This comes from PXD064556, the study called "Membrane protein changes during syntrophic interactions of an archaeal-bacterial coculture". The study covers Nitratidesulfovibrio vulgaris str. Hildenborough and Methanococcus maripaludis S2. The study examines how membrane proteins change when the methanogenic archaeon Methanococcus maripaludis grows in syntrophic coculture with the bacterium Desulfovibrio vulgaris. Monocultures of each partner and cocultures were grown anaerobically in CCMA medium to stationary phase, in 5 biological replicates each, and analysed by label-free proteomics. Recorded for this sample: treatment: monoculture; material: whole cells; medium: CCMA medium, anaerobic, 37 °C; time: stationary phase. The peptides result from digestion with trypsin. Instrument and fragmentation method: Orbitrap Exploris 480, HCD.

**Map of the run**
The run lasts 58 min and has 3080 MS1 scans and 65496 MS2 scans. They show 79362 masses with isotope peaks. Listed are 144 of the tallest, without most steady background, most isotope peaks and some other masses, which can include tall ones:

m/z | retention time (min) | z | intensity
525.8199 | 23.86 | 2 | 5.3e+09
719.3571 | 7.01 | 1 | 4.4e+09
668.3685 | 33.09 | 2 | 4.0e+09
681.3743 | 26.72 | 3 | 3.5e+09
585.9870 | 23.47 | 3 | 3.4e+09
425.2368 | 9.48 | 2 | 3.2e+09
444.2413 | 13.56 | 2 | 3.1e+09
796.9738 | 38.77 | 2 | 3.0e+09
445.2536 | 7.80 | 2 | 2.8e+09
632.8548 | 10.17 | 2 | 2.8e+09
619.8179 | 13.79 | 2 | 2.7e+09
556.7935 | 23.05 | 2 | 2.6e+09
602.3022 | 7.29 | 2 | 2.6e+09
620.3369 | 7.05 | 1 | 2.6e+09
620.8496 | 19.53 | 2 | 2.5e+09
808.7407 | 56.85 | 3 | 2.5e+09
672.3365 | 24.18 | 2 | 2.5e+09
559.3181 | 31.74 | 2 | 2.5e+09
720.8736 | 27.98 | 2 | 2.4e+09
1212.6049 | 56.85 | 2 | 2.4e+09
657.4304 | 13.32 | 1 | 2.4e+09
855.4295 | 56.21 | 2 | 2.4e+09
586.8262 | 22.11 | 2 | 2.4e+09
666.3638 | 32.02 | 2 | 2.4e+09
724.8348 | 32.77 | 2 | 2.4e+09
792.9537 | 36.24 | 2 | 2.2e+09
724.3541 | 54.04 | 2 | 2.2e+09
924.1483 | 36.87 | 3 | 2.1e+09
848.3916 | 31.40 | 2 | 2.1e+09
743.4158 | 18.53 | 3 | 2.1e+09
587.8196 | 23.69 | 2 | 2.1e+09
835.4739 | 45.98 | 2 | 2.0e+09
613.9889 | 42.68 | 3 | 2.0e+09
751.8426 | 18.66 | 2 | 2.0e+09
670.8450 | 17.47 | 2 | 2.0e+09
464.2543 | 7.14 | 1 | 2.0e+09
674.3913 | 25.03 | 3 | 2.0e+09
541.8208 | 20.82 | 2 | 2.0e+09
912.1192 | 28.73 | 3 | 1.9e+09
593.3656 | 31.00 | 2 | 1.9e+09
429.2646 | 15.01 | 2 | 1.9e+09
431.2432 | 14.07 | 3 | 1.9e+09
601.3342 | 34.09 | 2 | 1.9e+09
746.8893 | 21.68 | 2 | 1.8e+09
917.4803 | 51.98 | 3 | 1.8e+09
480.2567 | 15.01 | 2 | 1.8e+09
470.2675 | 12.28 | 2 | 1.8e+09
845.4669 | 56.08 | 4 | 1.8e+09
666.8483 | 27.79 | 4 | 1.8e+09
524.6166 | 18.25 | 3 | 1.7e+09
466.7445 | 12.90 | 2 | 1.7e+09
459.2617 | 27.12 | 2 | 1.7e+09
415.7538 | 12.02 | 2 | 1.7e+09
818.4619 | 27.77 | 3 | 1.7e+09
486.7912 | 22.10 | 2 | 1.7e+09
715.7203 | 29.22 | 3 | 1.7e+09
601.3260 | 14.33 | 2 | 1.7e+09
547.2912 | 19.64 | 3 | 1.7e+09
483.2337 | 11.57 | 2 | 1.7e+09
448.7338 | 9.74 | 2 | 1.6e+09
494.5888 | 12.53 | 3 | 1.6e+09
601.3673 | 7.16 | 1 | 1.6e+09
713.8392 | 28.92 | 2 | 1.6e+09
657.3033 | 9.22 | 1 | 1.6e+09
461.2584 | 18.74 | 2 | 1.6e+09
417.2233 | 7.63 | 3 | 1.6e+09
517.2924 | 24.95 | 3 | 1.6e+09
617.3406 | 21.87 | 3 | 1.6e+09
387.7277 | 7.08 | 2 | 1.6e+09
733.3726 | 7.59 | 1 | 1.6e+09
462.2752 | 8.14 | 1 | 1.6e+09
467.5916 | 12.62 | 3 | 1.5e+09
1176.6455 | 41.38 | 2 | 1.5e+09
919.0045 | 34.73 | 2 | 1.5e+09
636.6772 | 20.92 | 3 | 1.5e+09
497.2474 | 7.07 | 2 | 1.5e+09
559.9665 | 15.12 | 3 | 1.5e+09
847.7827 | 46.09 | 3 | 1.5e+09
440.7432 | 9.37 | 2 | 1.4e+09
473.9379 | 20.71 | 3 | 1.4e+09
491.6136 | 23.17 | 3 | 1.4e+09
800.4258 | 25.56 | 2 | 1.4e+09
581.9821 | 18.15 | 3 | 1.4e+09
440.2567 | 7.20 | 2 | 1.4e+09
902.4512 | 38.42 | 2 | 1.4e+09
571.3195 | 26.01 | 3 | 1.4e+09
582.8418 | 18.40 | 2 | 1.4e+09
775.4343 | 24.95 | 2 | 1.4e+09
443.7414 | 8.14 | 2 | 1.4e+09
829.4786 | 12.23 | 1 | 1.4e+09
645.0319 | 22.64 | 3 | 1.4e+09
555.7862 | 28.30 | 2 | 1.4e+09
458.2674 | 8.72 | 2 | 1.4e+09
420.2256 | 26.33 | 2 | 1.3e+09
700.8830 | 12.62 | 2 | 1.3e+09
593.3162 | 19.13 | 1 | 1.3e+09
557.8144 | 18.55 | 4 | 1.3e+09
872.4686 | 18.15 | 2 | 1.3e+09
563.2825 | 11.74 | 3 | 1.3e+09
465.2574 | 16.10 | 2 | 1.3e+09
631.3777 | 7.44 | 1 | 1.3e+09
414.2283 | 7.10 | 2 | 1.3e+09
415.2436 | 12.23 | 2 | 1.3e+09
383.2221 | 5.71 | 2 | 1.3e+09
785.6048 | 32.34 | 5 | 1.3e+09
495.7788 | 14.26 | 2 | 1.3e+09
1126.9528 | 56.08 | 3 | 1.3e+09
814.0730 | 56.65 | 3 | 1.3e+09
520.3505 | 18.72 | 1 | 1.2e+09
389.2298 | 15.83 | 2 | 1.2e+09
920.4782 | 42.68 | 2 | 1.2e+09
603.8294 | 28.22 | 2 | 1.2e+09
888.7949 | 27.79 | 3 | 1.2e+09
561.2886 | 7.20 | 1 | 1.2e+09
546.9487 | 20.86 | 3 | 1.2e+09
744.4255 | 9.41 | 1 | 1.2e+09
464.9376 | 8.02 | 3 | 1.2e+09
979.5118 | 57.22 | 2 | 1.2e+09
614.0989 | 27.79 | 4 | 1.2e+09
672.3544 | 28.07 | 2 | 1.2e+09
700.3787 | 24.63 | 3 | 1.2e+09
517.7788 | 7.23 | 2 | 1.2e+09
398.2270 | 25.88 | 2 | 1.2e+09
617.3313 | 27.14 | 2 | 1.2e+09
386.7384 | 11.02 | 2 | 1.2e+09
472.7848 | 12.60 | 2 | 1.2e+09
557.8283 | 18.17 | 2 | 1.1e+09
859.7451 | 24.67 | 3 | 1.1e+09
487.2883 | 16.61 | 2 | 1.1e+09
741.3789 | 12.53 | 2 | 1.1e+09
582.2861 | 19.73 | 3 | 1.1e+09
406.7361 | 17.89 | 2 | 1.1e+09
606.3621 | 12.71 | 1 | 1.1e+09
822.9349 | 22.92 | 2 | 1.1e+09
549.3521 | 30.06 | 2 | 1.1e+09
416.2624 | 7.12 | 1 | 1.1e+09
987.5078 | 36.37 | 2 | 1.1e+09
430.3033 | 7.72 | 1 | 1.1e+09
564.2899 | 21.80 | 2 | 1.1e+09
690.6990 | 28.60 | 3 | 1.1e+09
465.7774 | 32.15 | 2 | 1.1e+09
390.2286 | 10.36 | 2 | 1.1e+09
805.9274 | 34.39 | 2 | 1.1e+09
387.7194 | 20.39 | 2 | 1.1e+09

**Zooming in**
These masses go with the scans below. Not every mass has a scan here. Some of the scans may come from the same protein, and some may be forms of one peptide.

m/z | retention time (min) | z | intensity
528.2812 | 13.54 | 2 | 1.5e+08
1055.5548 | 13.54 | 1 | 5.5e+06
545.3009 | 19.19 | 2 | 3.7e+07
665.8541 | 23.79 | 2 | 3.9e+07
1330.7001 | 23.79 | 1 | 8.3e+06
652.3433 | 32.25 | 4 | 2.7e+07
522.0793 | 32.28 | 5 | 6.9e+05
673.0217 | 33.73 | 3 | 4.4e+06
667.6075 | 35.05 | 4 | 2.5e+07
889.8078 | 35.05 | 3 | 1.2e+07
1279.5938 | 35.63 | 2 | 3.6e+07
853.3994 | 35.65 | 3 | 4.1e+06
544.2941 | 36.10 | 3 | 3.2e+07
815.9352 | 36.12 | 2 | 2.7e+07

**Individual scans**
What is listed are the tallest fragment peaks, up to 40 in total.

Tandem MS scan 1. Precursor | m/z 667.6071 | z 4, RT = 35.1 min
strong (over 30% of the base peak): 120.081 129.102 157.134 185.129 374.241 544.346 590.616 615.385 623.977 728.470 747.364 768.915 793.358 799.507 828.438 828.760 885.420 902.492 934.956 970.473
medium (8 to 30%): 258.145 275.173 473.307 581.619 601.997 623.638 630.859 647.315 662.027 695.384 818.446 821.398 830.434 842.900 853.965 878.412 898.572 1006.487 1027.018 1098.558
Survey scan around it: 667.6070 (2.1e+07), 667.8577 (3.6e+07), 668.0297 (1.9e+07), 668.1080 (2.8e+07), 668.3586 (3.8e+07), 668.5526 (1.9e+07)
Proposed sequence: AIFYREEKGFDHFEVALAAVVQK (prob. 0.90)
Source protein: Phosphoenolpyruvate synthase (ppsA, Q6LY97)
Ions assigned:
imm. F: 120.081
y1-H2O: 129.102
a2: 157.134
b2: 185.129
y2-NH3: 258.145
y2: 275.173
y3: 374.241
y4: 473.307
y5: 544.346
b14³⁺: 590.616
y6: 615.385
b15³⁺: 623.638
b15³⁺ isotope: 623.977
b16³⁺: 647.315
y7: 728.470
b12²⁺: 747.364
y8: 799.507
y21³⁺: 828.438
b14²⁺: 885.420
y9: 898.572
b15²⁺: 934.956
b16²⁺: 970.473
b17²⁺: 1027.018

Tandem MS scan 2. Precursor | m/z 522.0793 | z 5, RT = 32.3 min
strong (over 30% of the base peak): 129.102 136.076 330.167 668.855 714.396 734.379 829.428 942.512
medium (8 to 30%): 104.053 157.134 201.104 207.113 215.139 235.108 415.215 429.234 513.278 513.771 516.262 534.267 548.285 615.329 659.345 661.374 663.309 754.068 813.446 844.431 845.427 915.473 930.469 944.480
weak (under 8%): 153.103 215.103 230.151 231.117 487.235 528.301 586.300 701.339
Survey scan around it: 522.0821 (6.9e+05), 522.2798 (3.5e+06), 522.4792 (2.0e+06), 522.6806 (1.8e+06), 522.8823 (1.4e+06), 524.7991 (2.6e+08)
Proposed sequence: YAIENVKMPDDLKLSIIESYHK (prob. 0.60); or other (prob. 0.40)
Source protein: Phosphoenolpyruvate synthase (ppsA, Q6LY97), if the peptide is right
Ions assigned:
imm. M: 104.053
y1-H2O: 129.102
imm. Y: 136.076
a2: 207.113
b2: 235.108
internal-IES: 330.167
y4-H2O: 516.262
y4: 534.267
y5: 663.309
y12-H2O²⁺: 714.396
y14²⁺: 829.428

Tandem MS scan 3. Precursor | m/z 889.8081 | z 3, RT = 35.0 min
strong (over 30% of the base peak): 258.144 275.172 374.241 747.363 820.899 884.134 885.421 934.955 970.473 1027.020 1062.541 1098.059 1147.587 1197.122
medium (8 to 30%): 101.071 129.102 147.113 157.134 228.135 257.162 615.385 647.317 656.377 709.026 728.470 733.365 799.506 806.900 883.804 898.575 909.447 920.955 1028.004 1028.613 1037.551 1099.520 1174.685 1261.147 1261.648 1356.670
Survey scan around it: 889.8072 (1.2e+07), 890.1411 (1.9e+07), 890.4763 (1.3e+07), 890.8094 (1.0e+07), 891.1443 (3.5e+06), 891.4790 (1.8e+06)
The same neutral mass as scan 1, at another charge and at about the same time. The peaks in common include scan 1's b16²⁺, b17²⁺, y2, y3, y6, y7, y8 and y9.
Proposed sequence: AIFYREEKGFDHFEVALAAVVQK (prob. 0.99)
Source protein: Phosphoenolpyruvate synthase (ppsA, Q6LY97)
Ions assigned:
imm. Q: 101.071
y1-H2O: 129.102
y1: 147.113
a2: 157.134
internal-VQ: 228.135
y2-H2O: 257.162
y2-NH3: 258.144
y2: 275.172
y3: 374.241
y6: 615.385
y12²⁺: 656.377
y7: 728.470
b12²⁺: 747.363
y8: 799.506
b13²⁺: 820.899
precursor-H2O³⁺: 883.804
precursor-NH3³⁺: 884.134
b14²⁺: 885.421
y9: 898.575
b7: 909.447
b15²⁺: 934.955
b16²⁺: 970.473
b17²⁺: 1027.020
b8: 1037.551
b18²⁺: 1062.541
b19²⁺: 1098.059
b20²⁺: 1147.587
y11: 1174.685
b21²⁺: 1197.122
b22²⁺: 1261.147
b22²⁺ isotope: 1261.648
b11: 1356.670

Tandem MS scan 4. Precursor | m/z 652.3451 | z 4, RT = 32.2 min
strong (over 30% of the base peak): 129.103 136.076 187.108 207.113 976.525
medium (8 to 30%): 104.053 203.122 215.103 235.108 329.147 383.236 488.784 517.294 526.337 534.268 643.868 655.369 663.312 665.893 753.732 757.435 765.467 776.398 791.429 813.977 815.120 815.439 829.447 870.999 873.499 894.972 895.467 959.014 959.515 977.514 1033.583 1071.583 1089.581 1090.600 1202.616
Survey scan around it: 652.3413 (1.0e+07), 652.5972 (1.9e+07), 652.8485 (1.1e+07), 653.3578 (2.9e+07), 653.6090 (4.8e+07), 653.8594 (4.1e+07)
Proposed sequence: YAIENVKMPDDLKLSIIESYHK (prob. 0.99)
Source protein: Phosphoenolpyruvate synthase (ppsA, Q6LY97)
Ions assigned:
imm. M: 104.053
y1-H2O: 129.103
imm. Y: 136.076
a2: 207.113
b2: 235.108
y4: 534.268
y5: 663.312
y11²⁺: 665.893
y19³⁺: 753.732
y6: 776.398
y20³⁺: 791.429
y14²⁺: 829.447
y15²⁺: 894.972
y15²⁺ isotope: 895.467
y16²⁺: 959.014
y16²⁺ isotope: 959.515
y8: 976.525
y9-H2O: 1071.583

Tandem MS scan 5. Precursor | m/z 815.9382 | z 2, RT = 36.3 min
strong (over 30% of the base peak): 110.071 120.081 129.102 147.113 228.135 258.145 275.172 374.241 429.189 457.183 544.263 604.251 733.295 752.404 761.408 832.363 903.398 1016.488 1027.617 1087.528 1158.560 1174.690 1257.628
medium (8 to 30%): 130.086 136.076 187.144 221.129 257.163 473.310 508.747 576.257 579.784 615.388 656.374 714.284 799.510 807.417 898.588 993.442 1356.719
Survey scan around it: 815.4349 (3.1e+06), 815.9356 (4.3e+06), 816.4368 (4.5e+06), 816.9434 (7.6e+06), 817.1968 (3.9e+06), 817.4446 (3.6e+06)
Against scan 1, the neutral mass is about 1036.54 Da lighter. The peaks in common include that scan's y2, y3, y4, y6 and y8. Moved by the same mass, divided by the ion's charge: scan 1's b17²⁺ to 508.747 (b9²⁺ here).
Proposed sequence: GFDHFEVALAAVVQK (prob. 0.99)
Source protein: Phosphoenolpyruvate synthase (ppsA, Q6LY97)
Ions assigned:
imm. H: 110.071
imm. F: 120.081
y1-H2O: 129.102
y1-NH3: 130.086
y1: 147.113
internal-VQ: 228.135
y2-H2O: 257.163
y2-NH3: 258.145
y2: 275.172
y3: 374.241
a4: 429.189
b4: 457.183
y4: 473.310
b9²⁺: 508.747
b10²⁺: 544.263
a5: 576.257
b11²⁺: 579.784
b5: 604.251
y6: 615.388
y12²⁺: 656.374
b6: 733.295
y8: 799.510
precursor-NH3²⁺: 807.417
b7: 832.363
b8: 903.398
b9: 1016.488
y10: 1027.617
b10: 1087.528
b11: 1158.560
y11: 1174.690
b12: 1257.628

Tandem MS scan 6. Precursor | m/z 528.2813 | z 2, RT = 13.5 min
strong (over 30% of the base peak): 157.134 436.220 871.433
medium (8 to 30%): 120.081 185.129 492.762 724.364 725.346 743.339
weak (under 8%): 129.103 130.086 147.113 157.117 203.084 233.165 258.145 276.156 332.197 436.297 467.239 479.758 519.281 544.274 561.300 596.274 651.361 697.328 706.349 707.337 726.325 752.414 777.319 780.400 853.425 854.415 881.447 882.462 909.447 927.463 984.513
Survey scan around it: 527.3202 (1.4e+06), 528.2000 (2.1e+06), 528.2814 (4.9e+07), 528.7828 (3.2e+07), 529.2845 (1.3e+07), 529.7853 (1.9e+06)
Proposed sequence: AIFYREEK (prob. 0.99)
Source protein: Phosphoenolpyruvate synthase (ppsA, Q6LY97)
Ions assigned:
imm. F: 120.081
y1-H2O: 129.103
y1-NH3: 130.086
y1: 147.113
a2: 157.134
b2: 185.129
y2-H2O: 258.145
y2: 276.156
b3: 332.197
y6²⁺: 436.220
internal-FYR: 467.239
y7²⁺: 492.762
precursor-H2O²⁺: 519.281
y4-NH3: 544.274
y4: 561.300
b5: 651.361
y5-H2O: 706.349
y5-NH3: 707.337
y5: 724.364
a6: 752.414
b6: 780.400
y6-H2O: 853.425
y6: 871.433
b7: 909.447
y7: 984.513

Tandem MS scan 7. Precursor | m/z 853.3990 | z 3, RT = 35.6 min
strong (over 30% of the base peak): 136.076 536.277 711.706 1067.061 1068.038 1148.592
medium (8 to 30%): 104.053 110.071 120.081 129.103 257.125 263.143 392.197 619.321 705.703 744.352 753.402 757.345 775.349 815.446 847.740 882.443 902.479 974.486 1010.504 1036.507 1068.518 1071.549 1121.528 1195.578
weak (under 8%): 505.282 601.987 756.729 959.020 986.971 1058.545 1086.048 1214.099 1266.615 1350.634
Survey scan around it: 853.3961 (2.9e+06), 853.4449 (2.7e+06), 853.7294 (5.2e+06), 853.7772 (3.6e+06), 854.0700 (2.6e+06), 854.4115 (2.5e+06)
Proposed sequence: SSATAEDLPDASFAGQQETFLNMK (prob. 0.90)
Source protein: Phosphoenolpyruvate synthase (ppsA, Q6LY97)
Ions assigned:
imm. M: 104.053
imm. F: 120.081
y1-H2O: 129.103
internal-AGQ: 257.125
y3: 392.197
y4: 505.282
y6: 753.402
b8-H2O: 757.345
b8: 775.349
y7: 882.443
y8: 1010.504
y9-NH3: 1121.528
y10: 1195.578
y11: 1266.615

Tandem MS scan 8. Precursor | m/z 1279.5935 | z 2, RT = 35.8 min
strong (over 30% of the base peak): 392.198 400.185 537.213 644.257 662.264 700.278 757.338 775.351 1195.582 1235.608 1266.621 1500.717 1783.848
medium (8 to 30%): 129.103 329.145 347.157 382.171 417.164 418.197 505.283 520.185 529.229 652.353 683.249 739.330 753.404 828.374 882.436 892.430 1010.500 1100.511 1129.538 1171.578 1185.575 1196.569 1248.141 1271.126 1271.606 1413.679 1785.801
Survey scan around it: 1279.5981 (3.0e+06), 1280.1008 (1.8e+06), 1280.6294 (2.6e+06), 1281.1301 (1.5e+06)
The same neutral mass as scan 7, at another charge and at about the same time. Recurring here: that scan's b8, y3, y4, y6, y7, y8, y10 and y11.
Proposed sequence: SSATAEDLPDASFAGQQETFLNMK (prob. 0.99)
Source protein: Phosphoenolpyruvate synthase (ppsA, Q6LY97)
Ions assigned:
y1-H2O: 129.103
b4-H2O: 329.145
b4: 347.157
y3: 392.198
b5-H2O: 400.185
internal-TAED: 417.164
b5: 418.197
y4: 505.283
b6-H2O: 529.229
b7-H2O: 644.257
y5: 652.353
b7: 662.264
y6: 753.404
b8-H2O: 757.338
b8: 775.351
y7: 882.436
y16²⁺: 892.430
y8: 1010.500
y10: 1195.582
y11: 1266.621
y12: 1413.679
y13: 1500.717
y16: 1783.848

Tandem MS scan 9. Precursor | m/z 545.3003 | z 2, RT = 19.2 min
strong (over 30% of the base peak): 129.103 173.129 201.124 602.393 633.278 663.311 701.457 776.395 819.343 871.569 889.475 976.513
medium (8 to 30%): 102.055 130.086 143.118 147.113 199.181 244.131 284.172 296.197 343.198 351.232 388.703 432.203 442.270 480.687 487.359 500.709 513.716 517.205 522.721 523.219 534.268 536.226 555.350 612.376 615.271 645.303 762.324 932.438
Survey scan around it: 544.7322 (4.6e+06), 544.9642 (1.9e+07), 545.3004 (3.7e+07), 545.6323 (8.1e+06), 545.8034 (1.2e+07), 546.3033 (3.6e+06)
Against scan 4, the neutral mass is about 1516.77 Da lighter. The peaks in common include that scan's y4, y5, y6 and y8.
Proposed sequence: LSIIESYHK (prob. 0.99)
Source protein: Phosphoenolpyruvate synthase (ppsA, Q6LY97)
Ions assigned:
imm. E: 102.055
y1-H2O: 129.103
y1-NH3: 130.086
y1: 147.113
a2: 173.129
b2: 201.124
y2: 284.172
b3-H2O: 296.197
y6²⁺: 388.703
internal-ESYH: 517.205
y4: 534.268
y5-H2O: 645.303
y5: 663.311
y6: 776.395
y7: 889.475
y8: 976.513

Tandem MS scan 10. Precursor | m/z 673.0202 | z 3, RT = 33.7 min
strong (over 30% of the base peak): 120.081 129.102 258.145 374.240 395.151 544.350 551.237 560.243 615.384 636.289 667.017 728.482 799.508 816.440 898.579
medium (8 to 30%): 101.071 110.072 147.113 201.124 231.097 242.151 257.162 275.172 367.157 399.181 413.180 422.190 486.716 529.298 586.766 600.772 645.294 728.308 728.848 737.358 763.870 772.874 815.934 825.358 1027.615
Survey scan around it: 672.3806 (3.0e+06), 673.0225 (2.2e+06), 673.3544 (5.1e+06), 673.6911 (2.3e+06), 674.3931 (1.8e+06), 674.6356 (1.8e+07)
Relative to scan 5, this peptide measures about 386.18 Da heavier. Shared peaks include that scan's y1, y2, y3, y6, y8 and y10. Shifted by that mass, divided by the ion's charge: scan 5's b10²⁺ to 737.358 (b13²⁺ here), b11²⁺ to 772.874 (b14²⁺ here).
Proposed sequence: EEKGFDHFEVALAAVVQK (prob. 0.99)
Source protein: Phosphoenolpyruvate synthase (ppsA, Q6LY97)
Ions assigned:
imm. Q: 101.071
imm. H: 110.072
imm. F: 120.081
y1-H2O: 129.102
y1: 147.113
a2: 231.097
internal-AAV: 242.151
y2-H2O: 257.162
y2-NH3: 258.145
y2: 275.172
y3: 374.240
b7-H2O²⁺: 413.180
b7²⁺: 422.190
b8-H2O²⁺: 486.716
y5: 544.350
b9-H2O²⁺: 551.237
b9²⁺: 560.243
b10-H2O²⁺: 600.772
y6: 615.384
b11-H2O²⁺: 636.289
b11²⁺: 645.294
precursor-H2O³⁺: 667.017
b13-NH3²⁺: 728.848
b13²⁺: 737.358
b14-H2O²⁺: 763.870
b14²⁺: 772.874
y8: 799.508
y15²⁺: 815.934
y15²⁺ isotope: 816.440
b7-H2O: 825.358
y9: 898.579
y10: 1027.615

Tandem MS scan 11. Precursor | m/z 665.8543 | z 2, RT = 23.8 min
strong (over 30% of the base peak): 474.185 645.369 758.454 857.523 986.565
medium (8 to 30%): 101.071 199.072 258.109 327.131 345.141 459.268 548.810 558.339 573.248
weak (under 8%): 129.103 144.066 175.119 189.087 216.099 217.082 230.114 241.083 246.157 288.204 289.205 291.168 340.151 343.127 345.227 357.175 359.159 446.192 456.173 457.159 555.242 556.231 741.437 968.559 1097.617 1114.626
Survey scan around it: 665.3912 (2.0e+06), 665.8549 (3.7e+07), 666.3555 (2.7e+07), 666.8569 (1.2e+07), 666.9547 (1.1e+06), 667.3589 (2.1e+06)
Proposed sequence: DTQEVLSVNVAR (prob. 0.99)
Source protein: Phosphoenolpyruvate synthase (ppsA, Q6LY97)
Ions assigned:
imm. Q: 101.071
y1: 175.119
a2: 189.087
b2-H2O: 199.072
b2: 217.082
internal-TQ: 230.114
y2: 246.157
internal-QE: 258.109
b3-H2O: 327.131
b3: 345.141
y3: 345.227
internal-QEV: 357.175
internal-TQE: 359.159
a4: 446.192
b4-H2O: 456.173
b4-NH3: 457.159
y4: 459.268
b4: 474.185
y10-H2O²⁺: 548.810
b5-H2O: 555.242
b5-NH3: 556.231
y5: 558.339
b5: 573.248
y6: 645.369
y7: 758.454
y8: 857.523
y9-H2O: 968.559
y9: 986.565
y10: 1114.626

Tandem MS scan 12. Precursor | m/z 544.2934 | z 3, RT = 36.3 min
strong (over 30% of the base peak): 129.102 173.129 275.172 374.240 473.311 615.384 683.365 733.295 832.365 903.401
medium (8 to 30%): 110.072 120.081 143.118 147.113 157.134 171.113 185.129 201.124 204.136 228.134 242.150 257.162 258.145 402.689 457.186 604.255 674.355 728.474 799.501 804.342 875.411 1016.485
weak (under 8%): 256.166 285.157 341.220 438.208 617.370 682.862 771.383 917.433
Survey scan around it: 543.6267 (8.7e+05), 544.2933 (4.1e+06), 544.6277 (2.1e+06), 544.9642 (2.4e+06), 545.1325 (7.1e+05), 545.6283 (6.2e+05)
The same neutral mass as scan 5, at another charge and at about the same time. Shared peaks include scan 5's b8, b9, y1, y2, y3, y4, y6 and y8.
Proposed sequence: GFDHFEVALAAVVQK (prob. 0.99)
Source protein: Phosphoenolpyruvate synthase (ppsA, Q6LY97)
Ions assigned:
imm. H: 110.072
imm. F: 120.081
y1-H2O: 129.102
internal-VA-CO: 143.118
y1: 147.113
internal-AL-CO: 157.134
internal-VA: 171.113
internal-AL: 185.129
internal-VQ: 228.134
internal-AAV: 242.150
internal-ALA: 256.166
y2-H2O: 257.162
y2-NH3: 258.145
y2: 275.172
internal-AAVV: 341.220
y3: 374.240
b4: 457.186
y4: 473.311
b5: 604.255
y6: 615.384
y7: 728.474
b6: 733.295
y8: 799.501
b7: 832.365
a8: 875.411
b8: 903.401
b9: 1016.485

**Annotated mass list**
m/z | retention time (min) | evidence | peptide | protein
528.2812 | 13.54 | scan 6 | AIFYREEK | ppsA
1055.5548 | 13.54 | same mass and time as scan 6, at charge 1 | AIFYREEK | ppsA
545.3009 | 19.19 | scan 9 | LSIIESYHK | ppsA
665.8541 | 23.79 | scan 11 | DTQEVLSVNVAR | ppsA
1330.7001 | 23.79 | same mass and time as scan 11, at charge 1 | DTQEVLSVNVAR | ppsA
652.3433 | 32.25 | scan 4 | YAIENVKMPDDLKLSIIESYHK | ppsA
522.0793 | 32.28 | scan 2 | YAIENVKMPDDLKLSIIESYHK (uncertain) | ppsA, if the peptide is right
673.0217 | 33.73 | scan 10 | EEKGFDHFEVALAAVVQK | ppsA
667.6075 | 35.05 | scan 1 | AIFYREEKGFDHFEVALAAVVQK | ppsA
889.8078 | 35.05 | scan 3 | AIFYREEKGFDHFEVALAAVVQK | ppsA
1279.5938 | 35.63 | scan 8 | SSATAEDLPDASFAGQQETFLNMK | ppsA
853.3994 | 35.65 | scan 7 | SSATAEDLPDASFAGQQETFLNMK | ppsA
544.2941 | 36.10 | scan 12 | GFDHFEVALAAVVQK | ppsA
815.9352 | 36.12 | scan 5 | GFDHFEVALAAVVQK | ppsA

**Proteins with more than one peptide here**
- Scans 1, 3, 4, 5, 6, 7, 8, 9, 10, 11 and 12: 8 peptides of Phosphoenolpyruvate synthase (ppsA, Q6LY97). These scans cover residues 83-104, 120-143, 164-186 and 236-247 of its 758 residues. Scan 2 may belong here too.